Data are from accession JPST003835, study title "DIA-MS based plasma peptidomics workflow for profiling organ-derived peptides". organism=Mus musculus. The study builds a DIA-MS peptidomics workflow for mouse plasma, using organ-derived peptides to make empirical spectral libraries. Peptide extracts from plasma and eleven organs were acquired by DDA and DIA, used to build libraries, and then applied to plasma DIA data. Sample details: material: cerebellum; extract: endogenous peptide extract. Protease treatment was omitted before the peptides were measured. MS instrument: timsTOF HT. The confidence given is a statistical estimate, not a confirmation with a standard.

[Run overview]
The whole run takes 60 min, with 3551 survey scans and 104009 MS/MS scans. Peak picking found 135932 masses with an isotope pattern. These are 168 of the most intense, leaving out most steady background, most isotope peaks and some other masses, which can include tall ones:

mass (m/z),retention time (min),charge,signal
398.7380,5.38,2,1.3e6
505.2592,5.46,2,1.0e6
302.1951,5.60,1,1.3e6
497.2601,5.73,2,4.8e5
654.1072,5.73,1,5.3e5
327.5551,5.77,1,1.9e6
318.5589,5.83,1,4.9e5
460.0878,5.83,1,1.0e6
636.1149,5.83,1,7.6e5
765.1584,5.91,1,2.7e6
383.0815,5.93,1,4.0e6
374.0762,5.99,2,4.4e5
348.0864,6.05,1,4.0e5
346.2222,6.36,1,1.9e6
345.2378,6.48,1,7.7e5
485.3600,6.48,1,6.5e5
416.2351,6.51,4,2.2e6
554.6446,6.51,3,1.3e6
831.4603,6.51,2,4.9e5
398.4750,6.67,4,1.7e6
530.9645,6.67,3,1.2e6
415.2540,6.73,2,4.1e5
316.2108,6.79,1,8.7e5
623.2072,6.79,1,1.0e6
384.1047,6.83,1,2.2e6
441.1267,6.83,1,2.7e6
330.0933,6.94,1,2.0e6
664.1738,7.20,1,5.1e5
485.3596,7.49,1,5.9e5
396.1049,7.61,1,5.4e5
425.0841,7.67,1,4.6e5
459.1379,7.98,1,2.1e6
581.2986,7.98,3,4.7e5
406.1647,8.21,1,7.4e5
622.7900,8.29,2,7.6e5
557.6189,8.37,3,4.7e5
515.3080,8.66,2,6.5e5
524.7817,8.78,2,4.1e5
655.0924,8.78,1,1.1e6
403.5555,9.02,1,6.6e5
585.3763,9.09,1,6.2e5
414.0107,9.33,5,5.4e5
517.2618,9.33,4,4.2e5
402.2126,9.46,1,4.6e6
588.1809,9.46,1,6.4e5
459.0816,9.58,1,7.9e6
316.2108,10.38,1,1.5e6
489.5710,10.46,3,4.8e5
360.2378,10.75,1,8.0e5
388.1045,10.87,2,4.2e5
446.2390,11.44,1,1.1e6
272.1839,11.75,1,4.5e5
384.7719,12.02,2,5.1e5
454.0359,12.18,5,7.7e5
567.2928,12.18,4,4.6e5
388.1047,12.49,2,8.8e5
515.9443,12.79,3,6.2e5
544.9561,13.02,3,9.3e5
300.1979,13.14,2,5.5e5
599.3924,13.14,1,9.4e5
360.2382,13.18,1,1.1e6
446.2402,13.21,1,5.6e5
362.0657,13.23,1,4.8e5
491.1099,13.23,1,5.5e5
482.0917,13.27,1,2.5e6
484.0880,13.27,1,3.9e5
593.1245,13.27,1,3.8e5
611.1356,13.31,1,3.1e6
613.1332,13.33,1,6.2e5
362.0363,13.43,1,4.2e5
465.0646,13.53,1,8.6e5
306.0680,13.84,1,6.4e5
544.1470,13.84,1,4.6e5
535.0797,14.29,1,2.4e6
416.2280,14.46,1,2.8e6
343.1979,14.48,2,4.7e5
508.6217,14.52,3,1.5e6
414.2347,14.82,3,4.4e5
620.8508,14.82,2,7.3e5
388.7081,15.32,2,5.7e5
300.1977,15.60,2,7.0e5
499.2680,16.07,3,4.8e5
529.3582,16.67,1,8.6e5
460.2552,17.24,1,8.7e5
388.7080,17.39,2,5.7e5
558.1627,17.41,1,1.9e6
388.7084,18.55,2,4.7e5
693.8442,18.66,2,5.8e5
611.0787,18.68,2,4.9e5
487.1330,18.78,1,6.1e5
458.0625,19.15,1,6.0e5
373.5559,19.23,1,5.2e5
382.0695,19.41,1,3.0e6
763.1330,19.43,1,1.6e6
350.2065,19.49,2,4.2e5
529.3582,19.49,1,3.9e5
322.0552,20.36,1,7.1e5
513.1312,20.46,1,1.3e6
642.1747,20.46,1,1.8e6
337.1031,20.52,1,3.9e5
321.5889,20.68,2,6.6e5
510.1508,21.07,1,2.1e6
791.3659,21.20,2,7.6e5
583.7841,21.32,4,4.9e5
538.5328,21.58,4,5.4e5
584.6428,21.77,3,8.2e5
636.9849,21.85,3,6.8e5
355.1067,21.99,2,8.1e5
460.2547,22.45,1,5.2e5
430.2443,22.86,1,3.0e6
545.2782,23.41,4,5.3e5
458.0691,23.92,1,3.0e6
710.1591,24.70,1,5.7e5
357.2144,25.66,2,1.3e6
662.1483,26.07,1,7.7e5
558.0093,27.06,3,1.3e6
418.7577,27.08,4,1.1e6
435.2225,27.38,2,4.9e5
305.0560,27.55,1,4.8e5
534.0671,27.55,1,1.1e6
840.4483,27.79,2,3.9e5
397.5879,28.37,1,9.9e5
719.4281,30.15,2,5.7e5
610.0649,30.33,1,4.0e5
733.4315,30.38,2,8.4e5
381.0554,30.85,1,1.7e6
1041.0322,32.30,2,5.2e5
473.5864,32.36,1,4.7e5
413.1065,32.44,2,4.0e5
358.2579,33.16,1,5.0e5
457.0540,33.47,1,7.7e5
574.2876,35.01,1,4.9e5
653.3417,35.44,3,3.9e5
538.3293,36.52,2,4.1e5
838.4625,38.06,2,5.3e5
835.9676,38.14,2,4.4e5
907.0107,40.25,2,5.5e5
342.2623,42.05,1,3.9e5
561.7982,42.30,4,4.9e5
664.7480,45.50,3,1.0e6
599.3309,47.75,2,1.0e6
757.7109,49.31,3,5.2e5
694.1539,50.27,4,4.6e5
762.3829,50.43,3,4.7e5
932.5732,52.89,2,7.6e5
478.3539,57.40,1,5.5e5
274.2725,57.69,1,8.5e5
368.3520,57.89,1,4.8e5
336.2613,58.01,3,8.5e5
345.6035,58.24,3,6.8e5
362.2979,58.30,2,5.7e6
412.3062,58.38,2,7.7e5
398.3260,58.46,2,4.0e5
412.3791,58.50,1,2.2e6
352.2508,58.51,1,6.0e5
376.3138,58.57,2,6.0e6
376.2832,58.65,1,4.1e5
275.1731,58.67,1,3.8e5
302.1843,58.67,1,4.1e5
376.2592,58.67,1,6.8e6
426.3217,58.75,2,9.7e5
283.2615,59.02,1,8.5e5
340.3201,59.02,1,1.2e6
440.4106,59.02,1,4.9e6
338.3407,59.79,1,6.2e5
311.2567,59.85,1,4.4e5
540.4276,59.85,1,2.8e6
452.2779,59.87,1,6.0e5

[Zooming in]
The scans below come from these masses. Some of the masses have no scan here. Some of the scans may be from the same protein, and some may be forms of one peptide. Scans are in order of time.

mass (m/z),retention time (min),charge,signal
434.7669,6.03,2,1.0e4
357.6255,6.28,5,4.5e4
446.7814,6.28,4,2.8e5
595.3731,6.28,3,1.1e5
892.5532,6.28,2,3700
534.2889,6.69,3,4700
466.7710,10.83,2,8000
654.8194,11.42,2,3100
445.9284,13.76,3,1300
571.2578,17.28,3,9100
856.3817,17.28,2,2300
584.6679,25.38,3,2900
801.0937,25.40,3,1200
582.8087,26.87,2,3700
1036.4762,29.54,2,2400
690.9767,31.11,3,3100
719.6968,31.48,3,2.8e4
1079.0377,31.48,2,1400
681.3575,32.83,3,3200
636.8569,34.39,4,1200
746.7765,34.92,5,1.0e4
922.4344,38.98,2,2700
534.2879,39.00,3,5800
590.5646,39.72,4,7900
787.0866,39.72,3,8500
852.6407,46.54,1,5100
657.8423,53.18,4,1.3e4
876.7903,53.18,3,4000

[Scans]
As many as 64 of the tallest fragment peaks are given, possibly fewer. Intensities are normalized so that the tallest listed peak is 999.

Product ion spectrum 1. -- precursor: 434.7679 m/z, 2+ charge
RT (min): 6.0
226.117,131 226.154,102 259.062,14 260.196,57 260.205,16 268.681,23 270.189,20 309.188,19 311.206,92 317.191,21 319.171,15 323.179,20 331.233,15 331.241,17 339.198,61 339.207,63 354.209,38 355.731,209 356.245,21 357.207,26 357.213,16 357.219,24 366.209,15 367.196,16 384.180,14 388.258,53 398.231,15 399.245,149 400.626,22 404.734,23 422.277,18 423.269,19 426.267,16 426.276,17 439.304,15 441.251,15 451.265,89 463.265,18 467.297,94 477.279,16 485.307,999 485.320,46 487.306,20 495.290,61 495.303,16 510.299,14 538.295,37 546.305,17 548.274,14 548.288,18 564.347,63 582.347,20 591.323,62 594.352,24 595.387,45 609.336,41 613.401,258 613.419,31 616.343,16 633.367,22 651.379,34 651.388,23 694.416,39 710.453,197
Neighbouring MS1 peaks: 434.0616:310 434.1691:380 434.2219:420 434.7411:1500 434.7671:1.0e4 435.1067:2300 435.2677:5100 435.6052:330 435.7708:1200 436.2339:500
Annotation:
260.196 → y2
331.233 → y3
388.258 → y4
485.307 → y5
613.401 → y6
710.453 → y7
355.731 → y7++
399.245 → y8++
538.295 → b6
609.336 → b7
366.209 → b4-H2O
367.196 → b4-NH3
463.265 → b5-H2O
591.323 → b7-H2O
510.299 → a6
226.117 → int. PGA
226.154 → int. PK
451.265 → int. PKPGA
564.347 → int. PKPGAL
Best candidate: ASPKPGALK
How sure: 99%

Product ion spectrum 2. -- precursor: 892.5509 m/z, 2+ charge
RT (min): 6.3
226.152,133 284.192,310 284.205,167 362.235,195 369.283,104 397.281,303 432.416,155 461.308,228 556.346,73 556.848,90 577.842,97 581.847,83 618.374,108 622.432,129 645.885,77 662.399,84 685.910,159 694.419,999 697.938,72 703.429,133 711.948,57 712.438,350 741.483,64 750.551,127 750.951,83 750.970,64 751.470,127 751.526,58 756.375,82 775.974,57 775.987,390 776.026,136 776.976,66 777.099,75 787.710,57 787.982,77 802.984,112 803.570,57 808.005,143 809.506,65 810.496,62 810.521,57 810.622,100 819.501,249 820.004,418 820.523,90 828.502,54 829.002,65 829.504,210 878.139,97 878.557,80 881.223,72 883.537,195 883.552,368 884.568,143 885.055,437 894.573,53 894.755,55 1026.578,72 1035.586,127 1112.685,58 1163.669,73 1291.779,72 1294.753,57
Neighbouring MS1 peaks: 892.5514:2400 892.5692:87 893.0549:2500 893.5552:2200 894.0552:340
Annotation:
362.235 → y3
461.308 → y4
581.847 → y10++
645.885 → y11++
694.419 → y12++
750.951 → y13++
284.192 → b3
397.281 → b4
622.432 → b6
662.399 → b12++
711.948 → b13++
775.987 → b14++
819.501 → b15++
685.910 → y12-NH3++
703.429 → b13-NH3++
810.496 → b15-H2O++
883.552 → precursor-H2O++
820.004 → b15++ isotope
Best candidate: AVLLPKKTESQKVKSK
How sure: 99%

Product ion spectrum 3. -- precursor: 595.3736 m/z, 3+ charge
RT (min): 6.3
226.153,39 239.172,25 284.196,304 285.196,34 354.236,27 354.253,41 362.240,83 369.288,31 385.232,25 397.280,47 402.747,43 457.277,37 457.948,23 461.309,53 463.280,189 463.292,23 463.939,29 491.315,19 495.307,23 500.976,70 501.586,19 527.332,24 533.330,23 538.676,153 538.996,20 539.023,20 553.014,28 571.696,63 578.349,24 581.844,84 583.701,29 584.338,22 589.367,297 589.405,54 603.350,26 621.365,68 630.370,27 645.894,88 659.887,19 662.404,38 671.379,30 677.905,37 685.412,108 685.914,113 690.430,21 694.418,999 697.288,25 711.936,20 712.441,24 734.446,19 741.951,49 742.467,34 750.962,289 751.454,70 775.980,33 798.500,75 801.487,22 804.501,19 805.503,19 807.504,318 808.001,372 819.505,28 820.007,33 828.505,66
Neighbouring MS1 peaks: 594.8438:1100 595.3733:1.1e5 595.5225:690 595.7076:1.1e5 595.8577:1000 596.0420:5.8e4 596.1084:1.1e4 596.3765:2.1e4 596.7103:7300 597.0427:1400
The same neutral mass as scan 2, at another charge and at about the same time. The peaks in common include scan 2's b14++, b15++, y3, y4, y10++, y11++, y12++ and y13++.
Annotation:
362.240 → y3
461.309 → y4
589.405 → y5
804.501 → y7
402.747 → y7++
581.844 → y10++
645.894 → y11++
694.418 → y12++
750.962 → y13++
500.976 → y13+++
807.504 → y14++
571.696 → y15+++
284.196 → b3
397.280 → b4
662.404 → b12++
711.936 → b13++
775.980 → b14++
819.505 → b15++
685.412 → y12-H2O++
685.914 → y12-NH3++
741.951 → y13-H2O++
798.500 → y14-H2O++
369.288 → a4
589.367 → precursor-H2O+++
226.153 → int. PK
354.253 → int. PKK
584.338 → int. PKKTE
712.441 → b13++ isotope
805.503 → y7 isotope
808.001 → y14++ isotope
820.007 → b15++ isotope
Best candidate: AVLLPKKTESQKVKSK
How sure: 99%

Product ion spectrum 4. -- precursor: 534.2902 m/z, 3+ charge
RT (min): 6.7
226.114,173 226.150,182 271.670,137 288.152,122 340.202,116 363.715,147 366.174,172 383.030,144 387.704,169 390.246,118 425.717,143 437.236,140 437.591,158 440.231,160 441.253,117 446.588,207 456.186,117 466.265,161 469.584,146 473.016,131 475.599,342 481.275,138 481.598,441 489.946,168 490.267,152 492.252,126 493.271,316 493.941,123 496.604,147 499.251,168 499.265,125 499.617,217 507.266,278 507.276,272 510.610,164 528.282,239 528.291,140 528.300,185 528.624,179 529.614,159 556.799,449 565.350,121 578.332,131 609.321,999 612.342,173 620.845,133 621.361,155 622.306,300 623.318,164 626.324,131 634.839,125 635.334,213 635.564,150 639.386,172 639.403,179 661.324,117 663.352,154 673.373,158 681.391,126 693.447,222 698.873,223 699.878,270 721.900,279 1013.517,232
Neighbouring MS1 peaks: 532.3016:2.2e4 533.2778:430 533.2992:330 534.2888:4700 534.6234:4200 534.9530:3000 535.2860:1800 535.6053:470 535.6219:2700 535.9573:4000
Annotation:
622.306 → y6
440.231 → y8++
609.321 → y12++
673.373 → y13++
721.900 → y14++
481.598 → y14+++
510.610 → y15+++
481.275 → b5
634.839 → b13++
698.873 → b14++
626.324 → b13-NH3++
528.282 → precursor-H2O+++
528.624 → precursor-NH3+++
Best candidate: ASPKPGALKESSDKVS
How sure: 99%

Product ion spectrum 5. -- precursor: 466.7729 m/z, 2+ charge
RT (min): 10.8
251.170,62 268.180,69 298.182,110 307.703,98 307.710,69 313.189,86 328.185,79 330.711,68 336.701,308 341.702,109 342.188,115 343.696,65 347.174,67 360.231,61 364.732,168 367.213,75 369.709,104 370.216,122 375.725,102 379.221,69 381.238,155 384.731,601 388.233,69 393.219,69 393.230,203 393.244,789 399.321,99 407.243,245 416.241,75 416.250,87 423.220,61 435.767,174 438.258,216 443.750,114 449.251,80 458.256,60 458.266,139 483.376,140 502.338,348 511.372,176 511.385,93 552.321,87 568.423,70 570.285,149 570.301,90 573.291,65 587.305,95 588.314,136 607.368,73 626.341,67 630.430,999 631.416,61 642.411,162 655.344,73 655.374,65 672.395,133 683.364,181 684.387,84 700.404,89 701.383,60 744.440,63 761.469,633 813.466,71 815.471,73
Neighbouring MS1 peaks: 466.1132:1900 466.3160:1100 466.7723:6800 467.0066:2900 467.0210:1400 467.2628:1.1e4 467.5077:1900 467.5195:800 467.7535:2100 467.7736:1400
Annotation:
502.338 → y4
630.430 → y5
761.469 → y6
381.238 → y6++
438.258 → y7++
587.305 → b5
700.404 → b6
813.466 → b7
407.243 → b7++
744.440 → y6-NH3
570.285 → b5-NH3
683.364 → b6-NH3
342.188 → b6-NH3++
672.395 → a6
458.256 → precursor-NH3++
416.241 → int. MKR
511.372 → int. KRLL
Best candidate: GNMKRLLT
How sure: 99%

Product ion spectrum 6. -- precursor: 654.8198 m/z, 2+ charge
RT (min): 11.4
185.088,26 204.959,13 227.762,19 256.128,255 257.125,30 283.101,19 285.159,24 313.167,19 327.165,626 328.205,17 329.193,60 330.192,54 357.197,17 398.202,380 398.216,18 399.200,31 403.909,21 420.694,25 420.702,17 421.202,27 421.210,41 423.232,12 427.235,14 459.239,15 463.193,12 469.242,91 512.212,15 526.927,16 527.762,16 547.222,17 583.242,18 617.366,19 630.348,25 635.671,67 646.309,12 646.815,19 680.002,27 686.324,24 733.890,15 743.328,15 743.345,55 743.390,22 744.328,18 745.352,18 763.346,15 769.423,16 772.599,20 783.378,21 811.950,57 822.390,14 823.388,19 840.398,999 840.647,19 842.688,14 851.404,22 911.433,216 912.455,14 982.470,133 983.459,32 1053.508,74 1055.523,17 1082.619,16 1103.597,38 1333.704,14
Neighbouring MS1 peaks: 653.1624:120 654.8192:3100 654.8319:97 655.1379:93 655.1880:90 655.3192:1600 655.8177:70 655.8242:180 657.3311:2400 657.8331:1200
Annotation:
329.193 → y3
686.324 → y8
743.345 → y9
840.398 → y10
420.702 → y10++
911.433 → y11
982.470 → y12
1053.508 → y13
256.128 → b3
327.165 → b4
398.202 → b5
469.242 → b6
851.404 → b12
822.390 → y10-H2O
646.309 → precursor-NH3++
646.815 → precursor-NH3++ isotope
Best candidate: [Acetyl]-AAAAAAPGGGGGEPRG
How sure: 99%

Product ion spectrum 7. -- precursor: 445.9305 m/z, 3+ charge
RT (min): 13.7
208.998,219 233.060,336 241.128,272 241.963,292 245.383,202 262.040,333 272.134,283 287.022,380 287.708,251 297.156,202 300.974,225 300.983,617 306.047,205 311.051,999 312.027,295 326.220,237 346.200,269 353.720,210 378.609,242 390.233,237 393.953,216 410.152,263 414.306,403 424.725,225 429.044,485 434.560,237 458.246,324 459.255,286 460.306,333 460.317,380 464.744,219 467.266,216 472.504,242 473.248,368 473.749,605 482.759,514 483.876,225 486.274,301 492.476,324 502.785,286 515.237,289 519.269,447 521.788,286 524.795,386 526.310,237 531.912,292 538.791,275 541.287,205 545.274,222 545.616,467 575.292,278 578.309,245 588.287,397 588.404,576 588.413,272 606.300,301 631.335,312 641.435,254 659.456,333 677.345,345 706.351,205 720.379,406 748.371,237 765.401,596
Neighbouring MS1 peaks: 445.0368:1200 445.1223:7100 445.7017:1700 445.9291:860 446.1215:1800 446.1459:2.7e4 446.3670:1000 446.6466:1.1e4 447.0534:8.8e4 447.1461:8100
Annotation:
460.317 → y4
588.404 → y5
659.456 → y6
519.269 → b4
606.300 → b5
677.345 → b6
748.371 → b7
538.791 → b10++
641.435 → y6-H2O
241.128 → b2-NH3
588.287 → b5-H2O
473.248 → b9-H2O++
473.749 → b9-NH3++
578.309 → a5
720.379 → a7
Best candidate: TRNFSAAKSLLK
How sure: 99%

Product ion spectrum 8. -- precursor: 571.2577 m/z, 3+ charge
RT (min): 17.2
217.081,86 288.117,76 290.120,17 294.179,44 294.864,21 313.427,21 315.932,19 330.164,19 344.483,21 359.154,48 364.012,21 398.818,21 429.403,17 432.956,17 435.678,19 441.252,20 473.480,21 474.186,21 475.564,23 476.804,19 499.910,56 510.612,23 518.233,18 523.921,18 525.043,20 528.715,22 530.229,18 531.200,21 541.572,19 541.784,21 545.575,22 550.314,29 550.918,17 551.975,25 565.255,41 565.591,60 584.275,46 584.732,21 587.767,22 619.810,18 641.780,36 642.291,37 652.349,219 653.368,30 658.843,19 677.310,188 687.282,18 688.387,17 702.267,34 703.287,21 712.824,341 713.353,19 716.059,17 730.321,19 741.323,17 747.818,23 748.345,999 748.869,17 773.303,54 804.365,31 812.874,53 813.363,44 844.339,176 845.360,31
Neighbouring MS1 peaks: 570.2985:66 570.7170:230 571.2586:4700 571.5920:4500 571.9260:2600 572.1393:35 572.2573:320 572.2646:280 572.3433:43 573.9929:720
Annotation:
294.179 → y2
441.252 → y3
652.349 → y5
584.275 → y9++
641.780 → y10++
677.310 → y11++
712.824 → y12++
748.345 → y13++
812.874 → y14++
217.081 → b2
288.117 → b3
359.154 → b4
804.365 → y14-NH3++
565.255 → precursor-H2O+++
565.591 → precursor-NH3+++
Best candidate: SEAAADREDDPNFFK
How sure: 99%

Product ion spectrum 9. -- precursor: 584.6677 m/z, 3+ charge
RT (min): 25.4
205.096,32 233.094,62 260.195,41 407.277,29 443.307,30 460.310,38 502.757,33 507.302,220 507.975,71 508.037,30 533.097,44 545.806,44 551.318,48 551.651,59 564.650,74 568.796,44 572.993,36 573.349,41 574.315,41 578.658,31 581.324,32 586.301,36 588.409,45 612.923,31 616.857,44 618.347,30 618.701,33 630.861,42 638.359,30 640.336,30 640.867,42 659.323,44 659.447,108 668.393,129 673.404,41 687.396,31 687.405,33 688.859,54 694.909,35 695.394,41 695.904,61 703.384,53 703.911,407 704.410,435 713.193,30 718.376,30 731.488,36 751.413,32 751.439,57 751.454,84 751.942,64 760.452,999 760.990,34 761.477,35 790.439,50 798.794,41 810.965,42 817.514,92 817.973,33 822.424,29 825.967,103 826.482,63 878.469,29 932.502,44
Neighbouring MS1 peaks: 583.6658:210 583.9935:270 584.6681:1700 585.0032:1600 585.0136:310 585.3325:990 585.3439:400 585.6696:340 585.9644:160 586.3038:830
Against scan 7, this peptide measures about 416.21 Da heavier. The peaks in common include scan 7's y4, y5 and y6.
Annotation:
260.195 → y2
460.310 → y4
588.409 → y5
659.447 → y6
817.514 → y8
668.393 → y12++
703.911 → y13++
760.452 → y14++
507.302 → y14+++
825.967 → y15++
233.094 → b2
694.909 → y13-H2O++
695.394 → y13-NH3++
751.439 → y14-H2O++
751.942 → y14-NH3++
502.757 → b9-H2O++
578.658 → precursor-H2O+++
704.410 → y13++ isotope
Best candidate: TMLATRNFSAAKSLLK
How sure: 99%

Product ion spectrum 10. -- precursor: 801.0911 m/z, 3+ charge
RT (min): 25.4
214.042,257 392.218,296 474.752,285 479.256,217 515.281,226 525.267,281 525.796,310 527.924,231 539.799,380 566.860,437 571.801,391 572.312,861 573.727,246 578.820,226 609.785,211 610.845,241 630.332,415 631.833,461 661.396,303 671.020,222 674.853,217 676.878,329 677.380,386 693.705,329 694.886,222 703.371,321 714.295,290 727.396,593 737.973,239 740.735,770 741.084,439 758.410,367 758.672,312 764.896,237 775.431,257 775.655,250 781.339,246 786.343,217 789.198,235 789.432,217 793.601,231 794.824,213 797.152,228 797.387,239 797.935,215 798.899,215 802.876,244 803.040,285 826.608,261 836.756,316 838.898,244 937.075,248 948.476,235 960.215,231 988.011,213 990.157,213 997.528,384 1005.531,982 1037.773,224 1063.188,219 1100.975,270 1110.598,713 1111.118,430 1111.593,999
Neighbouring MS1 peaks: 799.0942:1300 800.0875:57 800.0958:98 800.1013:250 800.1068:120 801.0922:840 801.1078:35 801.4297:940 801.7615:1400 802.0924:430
Annotation:
392.218 → y3
479.256 → y4
948.476 → y8
474.752 → y8++
525.267 → y9++
630.332 → y11++
515.281 → b5
571.801 → b11++
676.878 → b13++
727.396 → b14++
1005.531 → b19++
1110.598 → b21++
677.380 → b13++ isotope
Best candidate: GEKLSPKSDISPLTPRESSPLY
How sure: 90%

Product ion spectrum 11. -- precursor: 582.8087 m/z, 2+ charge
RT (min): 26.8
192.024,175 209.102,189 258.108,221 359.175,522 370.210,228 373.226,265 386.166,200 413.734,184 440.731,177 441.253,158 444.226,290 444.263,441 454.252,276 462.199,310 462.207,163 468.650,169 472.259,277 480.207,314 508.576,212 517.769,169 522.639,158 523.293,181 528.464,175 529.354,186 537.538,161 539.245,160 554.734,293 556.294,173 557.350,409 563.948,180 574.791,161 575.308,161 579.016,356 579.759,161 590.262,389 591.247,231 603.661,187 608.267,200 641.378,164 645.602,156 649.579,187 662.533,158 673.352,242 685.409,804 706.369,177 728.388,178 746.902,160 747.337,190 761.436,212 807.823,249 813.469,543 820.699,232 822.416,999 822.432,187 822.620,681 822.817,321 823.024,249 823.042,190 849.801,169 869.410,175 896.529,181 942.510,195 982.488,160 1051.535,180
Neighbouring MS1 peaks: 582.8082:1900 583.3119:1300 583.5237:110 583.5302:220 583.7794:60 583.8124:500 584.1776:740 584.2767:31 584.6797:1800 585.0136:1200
Annotation:
480.207 → y4
608.267 → y5
1051.535 → y9
373.226 → b3
444.263 → b4
557.350 → b5
685.409 → b6
813.469 → b7
942.510 → b8
462.199 → y4-H2O
590.262 → y5-H2O
591.247 → y5-NH3
529.354 → a5
370.210 → int. LQQ
386.166 → int. QQE
444.226 → int. MALQ
Best candidate: IKMALQQEGF
How sure: 99%

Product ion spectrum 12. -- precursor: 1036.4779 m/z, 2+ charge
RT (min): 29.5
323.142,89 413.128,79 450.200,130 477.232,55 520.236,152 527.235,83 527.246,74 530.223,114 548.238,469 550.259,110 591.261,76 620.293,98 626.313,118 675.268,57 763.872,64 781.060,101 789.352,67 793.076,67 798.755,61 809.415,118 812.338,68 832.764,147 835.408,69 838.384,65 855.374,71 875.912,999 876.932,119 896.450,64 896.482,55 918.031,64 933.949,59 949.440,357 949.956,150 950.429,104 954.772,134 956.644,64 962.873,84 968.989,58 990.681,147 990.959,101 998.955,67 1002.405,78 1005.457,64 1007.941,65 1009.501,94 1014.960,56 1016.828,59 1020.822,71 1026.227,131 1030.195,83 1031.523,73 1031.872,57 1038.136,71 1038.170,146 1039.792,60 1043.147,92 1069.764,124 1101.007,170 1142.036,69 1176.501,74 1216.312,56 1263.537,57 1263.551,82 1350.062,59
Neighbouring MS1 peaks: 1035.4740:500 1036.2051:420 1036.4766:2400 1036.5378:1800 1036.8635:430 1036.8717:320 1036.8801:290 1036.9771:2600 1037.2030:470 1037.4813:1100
Annotation:
809.415 → y8
896.450 → y9
875.912 → y17++
548.238 → b5
1176.501 → b11
1263.537 → b12
949.440 → b18++
998.955 → b19++
530.223 → b5-H2O
Best candidate: SSFPEPTTDDVSPSLHAEVG
How sure: 90%

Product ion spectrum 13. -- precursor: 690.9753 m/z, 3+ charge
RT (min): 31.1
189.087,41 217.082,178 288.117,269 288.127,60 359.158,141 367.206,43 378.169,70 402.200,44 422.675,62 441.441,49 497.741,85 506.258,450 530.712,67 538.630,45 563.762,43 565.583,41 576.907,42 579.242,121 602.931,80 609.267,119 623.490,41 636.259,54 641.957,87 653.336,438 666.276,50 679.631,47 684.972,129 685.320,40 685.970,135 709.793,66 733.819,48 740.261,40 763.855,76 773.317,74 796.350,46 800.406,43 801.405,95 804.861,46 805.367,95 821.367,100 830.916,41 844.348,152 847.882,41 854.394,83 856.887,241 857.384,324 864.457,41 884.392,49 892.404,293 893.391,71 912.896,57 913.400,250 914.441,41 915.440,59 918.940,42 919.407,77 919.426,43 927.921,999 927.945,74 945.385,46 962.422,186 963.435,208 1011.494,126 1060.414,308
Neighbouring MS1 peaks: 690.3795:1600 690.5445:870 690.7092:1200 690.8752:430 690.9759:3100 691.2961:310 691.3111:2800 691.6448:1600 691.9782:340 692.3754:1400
Relative to scan 8, the neutral mass is about 359.15 Da heavier. Shared peaks include scan 8's b2, b3 and b4. Moved by the same mass, divided by the ion's charge: scan 8's y2 to 653.336 (y5 here), y3 to 800.406 (y6 here), y5 to 1011.494 (y8 here), y9++ to 763.855 (y12++ here), y10++ to 821.367 (y13++ here).
Annotation:
378.169 → y3
506.258 → y4
653.336 → y5
800.406 → y6
914.441 → y7
1011.494 → y8
563.762 → y9++
763.855 → y12++
821.367 → y13++
856.887 → y14++
892.404 → y15++
927.921 → y16++
217.082 → b2
288.117 → b3
359.158 → b4
945.385 → b9
1060.414 → b10
530.712 → b10++
579.242 → b11++
636.259 → b12++
709.793 → b13++
912.896 → b16++
962.422 → b17++
497.741 → y8-NH3++
847.882 → y14-H2O++
919.407 → y16-NH3++
189.087 → a2
684.972 → precursor-H2O+++
857.384 → y14++ isotope
Best candidate: SEAAADREDDPNFFKMVE
How sure: 99%

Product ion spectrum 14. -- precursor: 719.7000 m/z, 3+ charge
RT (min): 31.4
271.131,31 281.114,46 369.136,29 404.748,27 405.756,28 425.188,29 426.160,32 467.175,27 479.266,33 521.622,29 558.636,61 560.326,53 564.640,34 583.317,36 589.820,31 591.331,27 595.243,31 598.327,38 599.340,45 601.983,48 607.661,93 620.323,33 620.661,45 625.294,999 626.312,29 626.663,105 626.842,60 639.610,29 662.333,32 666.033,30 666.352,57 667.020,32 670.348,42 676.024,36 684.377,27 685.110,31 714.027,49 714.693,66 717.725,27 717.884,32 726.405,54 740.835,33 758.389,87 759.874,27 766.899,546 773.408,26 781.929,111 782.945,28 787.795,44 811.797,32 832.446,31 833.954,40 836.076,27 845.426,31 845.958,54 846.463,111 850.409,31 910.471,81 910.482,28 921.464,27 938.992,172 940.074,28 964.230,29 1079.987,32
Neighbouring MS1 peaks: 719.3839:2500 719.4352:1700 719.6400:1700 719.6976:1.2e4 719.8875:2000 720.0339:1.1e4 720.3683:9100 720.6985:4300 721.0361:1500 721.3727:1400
Annotation:
281.114 → y2
467.175 → y4
595.243 → y5
766.899 → y13++
625.294 → b5
560.326 → b9++
781.929 → b13++
845.958 → b14++
910.482 → b15++
938.992 → b16++
758.389 → y13-NH3++
773.408 → b13-NH3++
714.027 → precursor-NH3+++
Best candidate: [Gln->pyro-Glu]-QLERDPRIKMALQQEGFD
How sure: 90%

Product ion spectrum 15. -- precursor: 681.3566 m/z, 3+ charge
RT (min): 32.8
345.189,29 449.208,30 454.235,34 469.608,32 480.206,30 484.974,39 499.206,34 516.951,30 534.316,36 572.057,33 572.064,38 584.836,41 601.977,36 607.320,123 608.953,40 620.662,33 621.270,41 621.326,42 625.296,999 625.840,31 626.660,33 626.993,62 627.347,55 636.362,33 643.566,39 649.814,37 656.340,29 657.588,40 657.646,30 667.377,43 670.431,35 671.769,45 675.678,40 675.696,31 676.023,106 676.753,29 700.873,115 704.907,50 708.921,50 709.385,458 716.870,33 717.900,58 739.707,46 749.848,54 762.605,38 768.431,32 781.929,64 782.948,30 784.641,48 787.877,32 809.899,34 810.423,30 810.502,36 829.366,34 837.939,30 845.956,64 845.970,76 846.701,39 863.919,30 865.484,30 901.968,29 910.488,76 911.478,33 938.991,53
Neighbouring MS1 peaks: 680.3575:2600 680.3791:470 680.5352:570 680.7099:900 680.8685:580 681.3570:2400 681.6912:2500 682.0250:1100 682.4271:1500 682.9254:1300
Relative to scan 14, the neutral mass is about 115.03 Da lighter. Recurring here: scan 14's b5, b13++, b14++, b15++ and b16++. Shifted by that mass, divided by the ion's charge: scan 14's y5 to 480.206 (y4 here), y13++ to 709.385 (y12++ here).
Annotation:
480.206 → y4
709.385 → y12++
625.296 → b5
625.840 → b10++
717.900 → b12++
781.929 → b13++
845.956 → b14++
910.488 → b15++
938.991 → b16++
700.873 → y12-NH3++
901.968 → b15-NH3++
675.678 → precursor-NH3+++
Best candidate: [Gln->pyro-Glu]-QLERDPRIKMALQQEGF
How sure: 90%

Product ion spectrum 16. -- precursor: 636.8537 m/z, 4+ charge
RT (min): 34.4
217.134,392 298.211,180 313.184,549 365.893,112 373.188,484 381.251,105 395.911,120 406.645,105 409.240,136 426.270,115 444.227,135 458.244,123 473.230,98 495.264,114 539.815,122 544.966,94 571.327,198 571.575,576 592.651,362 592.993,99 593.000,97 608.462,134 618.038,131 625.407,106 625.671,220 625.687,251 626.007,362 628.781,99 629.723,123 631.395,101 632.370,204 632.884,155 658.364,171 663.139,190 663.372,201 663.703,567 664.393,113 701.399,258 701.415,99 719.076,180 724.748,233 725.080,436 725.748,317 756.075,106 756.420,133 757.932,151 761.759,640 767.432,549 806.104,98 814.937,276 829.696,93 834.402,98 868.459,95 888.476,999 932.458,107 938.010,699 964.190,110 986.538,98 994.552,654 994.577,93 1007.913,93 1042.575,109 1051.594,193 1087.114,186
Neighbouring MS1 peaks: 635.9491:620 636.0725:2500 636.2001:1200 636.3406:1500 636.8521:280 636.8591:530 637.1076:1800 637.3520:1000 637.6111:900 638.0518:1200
Annotation:
539.815 → y8++
632.370 → y10++
757.932 → y12++
814.937 → y13++
888.476 → y14++
592.651 → y14+++
938.010 → y15++
625.671 → y15+++
994.552 → y16++
663.372 → y16+++
724.748 → y18+++
767.432 → y19+++
373.188 → b3
444.227 → b4
1042.575 → y17-NH3++
217.134 → a2
298.211 → int. AIL
313.184 → int. IQA
426.270 → int. IQAI
626.007 → y15+++ isotope
725.080 → y18+++ isotope
Best candidate: MIQAILVFNNHGKPRLVRFYQ
How sure: 99%

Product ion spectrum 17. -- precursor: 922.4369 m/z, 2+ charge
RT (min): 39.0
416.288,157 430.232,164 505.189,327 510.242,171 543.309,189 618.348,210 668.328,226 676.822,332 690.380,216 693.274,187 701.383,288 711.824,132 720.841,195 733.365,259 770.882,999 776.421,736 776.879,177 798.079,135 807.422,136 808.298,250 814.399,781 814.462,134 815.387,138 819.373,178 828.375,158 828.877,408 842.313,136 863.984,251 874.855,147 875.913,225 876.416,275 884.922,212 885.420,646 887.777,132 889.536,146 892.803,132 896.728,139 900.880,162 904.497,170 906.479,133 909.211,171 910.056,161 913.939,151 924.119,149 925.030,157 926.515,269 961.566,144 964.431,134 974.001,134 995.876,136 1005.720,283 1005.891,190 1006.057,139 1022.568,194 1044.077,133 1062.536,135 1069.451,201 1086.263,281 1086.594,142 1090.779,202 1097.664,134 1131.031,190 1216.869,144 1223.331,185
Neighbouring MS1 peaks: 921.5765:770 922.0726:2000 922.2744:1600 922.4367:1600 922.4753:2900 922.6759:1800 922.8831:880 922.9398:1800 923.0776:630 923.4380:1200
Annotation:
416.288 → y4
618.348 → y6
776.421 → y8
770.882 → y14++
814.399 → y15++
693.274 → b6
808.298 → b7
828.375 → b15++
884.922 → b16++
819.373 → b15-H2O++
875.913 → b16-H2O++
876.416 → b16-NH3++
430.232 → int. DSKV
Best candidate: SESPYEDFLSADSKVLG
How sure: 99%

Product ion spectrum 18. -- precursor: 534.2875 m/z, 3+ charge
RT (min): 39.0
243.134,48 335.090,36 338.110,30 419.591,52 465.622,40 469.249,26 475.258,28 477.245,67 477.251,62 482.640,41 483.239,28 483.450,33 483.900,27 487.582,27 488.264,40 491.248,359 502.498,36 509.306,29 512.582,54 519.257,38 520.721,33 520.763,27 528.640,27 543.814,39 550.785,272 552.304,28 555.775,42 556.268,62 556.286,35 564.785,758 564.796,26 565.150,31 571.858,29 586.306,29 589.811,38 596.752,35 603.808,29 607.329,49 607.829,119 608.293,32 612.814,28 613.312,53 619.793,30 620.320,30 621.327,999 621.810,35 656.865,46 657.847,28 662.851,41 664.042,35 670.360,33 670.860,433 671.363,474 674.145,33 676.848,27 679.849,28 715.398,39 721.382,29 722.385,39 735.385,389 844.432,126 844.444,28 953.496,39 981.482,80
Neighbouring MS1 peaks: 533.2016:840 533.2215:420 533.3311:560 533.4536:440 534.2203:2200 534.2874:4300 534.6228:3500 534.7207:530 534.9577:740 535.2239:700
Annotation:
844.432 → b7
981.482 → b8
491.248 → b8++
564.785 → b9++
621.327 → b10++
670.860 → b11++
735.385 → b12++
243.134 → y2-H2O
555.775 → b9-H2O++
556.268 → b9-NH3++
612.814 → b10-NH3++
953.496 → a8
671.363 → b11++ isotope
Best candidate: ERPVFTNHFLVEL
How sure: 98%

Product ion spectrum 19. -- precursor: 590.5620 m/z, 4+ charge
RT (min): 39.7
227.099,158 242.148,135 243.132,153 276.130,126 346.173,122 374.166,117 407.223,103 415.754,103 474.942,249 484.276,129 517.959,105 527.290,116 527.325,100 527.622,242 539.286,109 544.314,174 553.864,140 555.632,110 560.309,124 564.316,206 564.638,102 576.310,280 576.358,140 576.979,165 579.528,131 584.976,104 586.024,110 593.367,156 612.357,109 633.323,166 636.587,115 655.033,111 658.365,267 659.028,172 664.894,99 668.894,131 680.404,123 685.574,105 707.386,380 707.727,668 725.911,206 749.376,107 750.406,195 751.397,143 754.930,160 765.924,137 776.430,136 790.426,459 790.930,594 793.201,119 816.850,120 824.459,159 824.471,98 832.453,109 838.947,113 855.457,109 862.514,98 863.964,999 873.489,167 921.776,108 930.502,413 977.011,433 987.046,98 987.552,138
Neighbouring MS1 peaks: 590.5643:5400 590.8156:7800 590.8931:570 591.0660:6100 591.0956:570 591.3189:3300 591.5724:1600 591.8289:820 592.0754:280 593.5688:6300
Annotation:
407.223 → y3
633.323 → y5
576.358 → b5
725.911 → b13++
484.276 → b13+++
790.426 → b14++
527.290 → b14+++
863.964 → b15++
576.310 → b15+++
977.011 → b17++
243.132 → y2-NH3
855.457 → b15-NH3++
790.930 → b14++ isotope
Best candidate: GVYKKLTGKDVNFEFPEFQL
How sure: 90%

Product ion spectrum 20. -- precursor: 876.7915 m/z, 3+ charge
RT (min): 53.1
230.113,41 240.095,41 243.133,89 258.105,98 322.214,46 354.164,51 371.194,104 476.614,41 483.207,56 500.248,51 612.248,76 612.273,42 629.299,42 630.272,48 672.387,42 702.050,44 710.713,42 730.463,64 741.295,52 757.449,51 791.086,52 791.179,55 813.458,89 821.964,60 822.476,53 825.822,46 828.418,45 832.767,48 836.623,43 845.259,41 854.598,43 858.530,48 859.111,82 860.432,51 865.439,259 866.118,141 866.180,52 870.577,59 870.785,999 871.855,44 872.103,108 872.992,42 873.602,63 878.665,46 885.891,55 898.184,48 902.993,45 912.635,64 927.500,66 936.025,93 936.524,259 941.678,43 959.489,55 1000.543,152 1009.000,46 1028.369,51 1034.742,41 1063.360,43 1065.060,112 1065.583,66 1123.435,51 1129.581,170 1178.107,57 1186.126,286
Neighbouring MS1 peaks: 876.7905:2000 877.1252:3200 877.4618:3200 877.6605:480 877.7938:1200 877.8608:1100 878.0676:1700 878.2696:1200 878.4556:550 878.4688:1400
Annotation:
322.214 → y5++
730.463 → y6
858.530 → y7
672.387 → y11++
757.449 → y13++
821.964 → y14++
936.025 → y16++
1000.543 → y17++
1065.060 → y18++
1129.581 → y19++
1186.126 → y20++
791.086 → y20+++
258.105 → b2
371.194 → b3
813.458 → y14-NH3++
927.500 → y16-NH3++
240.095 → b2-H2O
354.164 → b3-NH3
483.207 → b4-NH3
612.248 → b5-NH3
741.295 → b6-NH3
230.113 → a2
870.785 → precursor-H2O+++
243.133 → int. EL
Best candidate: QELEEELDEAVERSLQSILRKN
How sure: 99%

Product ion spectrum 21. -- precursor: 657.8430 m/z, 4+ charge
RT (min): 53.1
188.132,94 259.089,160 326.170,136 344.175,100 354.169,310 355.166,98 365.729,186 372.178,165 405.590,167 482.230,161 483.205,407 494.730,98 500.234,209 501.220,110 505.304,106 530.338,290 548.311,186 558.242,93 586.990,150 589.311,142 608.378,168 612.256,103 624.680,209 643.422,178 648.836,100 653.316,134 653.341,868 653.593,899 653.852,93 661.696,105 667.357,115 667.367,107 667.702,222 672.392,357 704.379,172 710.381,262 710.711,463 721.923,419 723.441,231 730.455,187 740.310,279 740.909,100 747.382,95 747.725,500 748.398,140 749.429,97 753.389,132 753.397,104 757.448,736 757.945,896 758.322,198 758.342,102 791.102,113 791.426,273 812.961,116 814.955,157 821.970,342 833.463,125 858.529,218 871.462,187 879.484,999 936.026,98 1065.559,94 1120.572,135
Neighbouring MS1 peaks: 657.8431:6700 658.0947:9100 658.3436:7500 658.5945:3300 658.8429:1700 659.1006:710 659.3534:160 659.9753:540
The same neutral mass as scan 20, at another charge and at about the same time. Recurring here: scan 20's y6, y7, y11++, y13++, y14++, y16++ and y20+++.
Annotation:
530.338 → y4
643.422 → y5
730.455 → y6
365.729 → y6++
858.529 → y7
405.590 → y10+++
672.392 → y11++
721.923 → y12++
757.448 → y13++
505.304 → y13+++
821.970 → y14++
548.311 → y14+++
879.484 → y15++
936.026 → y16++
667.367 → y17+++
710.381 → y18+++
753.389 → y19+++
791.102 → y20+++
500.234 → b4
758.322 → b6
812.961 → y14-H2O++
1120.572 → y19-H2O++
354.169 → b3-NH3
482.230 → b4-H2O
483.205 → b4-NH3
612.256 → b5-NH3
740.310 → b6-H2O
653.341 → precursor-H2O++++
653.593 → precursor-NH3++++
372.178 → int. ELE
501.220 → int. ELEE
667.702 → y17+++ isotope
710.711 → y18+++ isotope
757.945 → y13++ isotope
Best candidate: QELEEELDEAVERSLQSILRKN
How sure: 99%

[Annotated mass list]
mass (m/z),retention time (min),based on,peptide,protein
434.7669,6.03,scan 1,ASPKPGALK,Map1b
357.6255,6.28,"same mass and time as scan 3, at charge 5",AVLLPKKTESQKVKSK,H2aj
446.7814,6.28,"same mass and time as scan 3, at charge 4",AVLLPKKTESQKVKSK,H2aj
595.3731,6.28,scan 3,AVLLPKKTESQKVKSK,H2aj
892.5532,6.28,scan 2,AVLLPKKTESQKVKSK,H2aj
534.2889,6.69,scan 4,ASPKPGALKESSDKVS,Map1b
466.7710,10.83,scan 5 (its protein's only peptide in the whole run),GNMKRLLT,Coro2b (rests on one peptide)
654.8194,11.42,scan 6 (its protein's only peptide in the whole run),[Acetyl]-AAAAAAPGGGGGEPRG,Mapk3 (rests on one peptide)
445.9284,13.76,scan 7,TRNFSAAKSLLK,Camk2d
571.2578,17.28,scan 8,SEAAADREDDPNFFK,Glud1
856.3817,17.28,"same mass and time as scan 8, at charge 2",SEAAADREDDPNFFK,Glud1
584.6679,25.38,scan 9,TMLATRNFSAAKSLLK,Camk2d
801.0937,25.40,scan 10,GEKLSPKSDISPLTPRESSPLY,Map1b
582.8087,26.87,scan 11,IKMALQQEGF,Pcsk2
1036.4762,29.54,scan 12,SSFPEPTTDDVSPSLHAEVG,Map1b
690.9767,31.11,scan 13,SEAAADREDDPNFFKMVE,Glud1
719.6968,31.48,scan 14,[Gln->pyro-Glu]-QLERDPRIKMALQQEGFD,Pcsk2
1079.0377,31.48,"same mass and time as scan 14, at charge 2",[Gln->pyro-Glu]-QLERDPRIKMALQQEGFD,Pcsk2
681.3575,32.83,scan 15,[Gln->pyro-Glu]-QLERDPRIKMALQQEGF,Pcsk2
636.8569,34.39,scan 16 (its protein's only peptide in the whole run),MIQAILVFNNHGKPRLVRFYQ,Ap3s2 (rests on one peptide)
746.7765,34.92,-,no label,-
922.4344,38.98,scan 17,SESPYEDFLSADSKVLG,Map1b
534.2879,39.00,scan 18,ERPVFTNHFLVEL,Pcsk2
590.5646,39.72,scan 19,GVYKKLTGKDVNFEFPEFQL,Rps7
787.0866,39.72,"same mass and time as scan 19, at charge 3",GVYKKLTGKDVNFEFPEFQL,Rps7
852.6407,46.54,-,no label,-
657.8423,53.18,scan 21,QELEEELDEAVERSLQSILRKN,Pcsk2
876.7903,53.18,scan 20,QELEEELDEAVERSLQSILRKN,Pcsk2

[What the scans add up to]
- Scans 1, 4, 10, 12 and 17: 5 peptides of Microtubule-associated protein 1B (Map1b, P14873). These scans cover residues 1401-1417, 1556-1575, 1771-1792 and 2266-2281 of its 2464 residues.
- Scans 7 and 9: 2 peptides of Calcium/calmodulin-dependent protein kinase type II subunit delta (Camk2d, Q6PHZ2). These scans cover residues 307-322 of its 499 residues.
- Scans 8 and 13: 2 peptides of Glutamate dehydrogenase 1, mitochondrial (Glud1, P26443). These scans cover residues 54-71 of its 558 residues.
- Scans 11, 14, 15, 18, 20 and 21: 5 peptides of Neuroendocrine convertase 2 (Pcsk2, P21661). These scans cover residues 25-37, 87-104 and 616-637 of its 637 residues.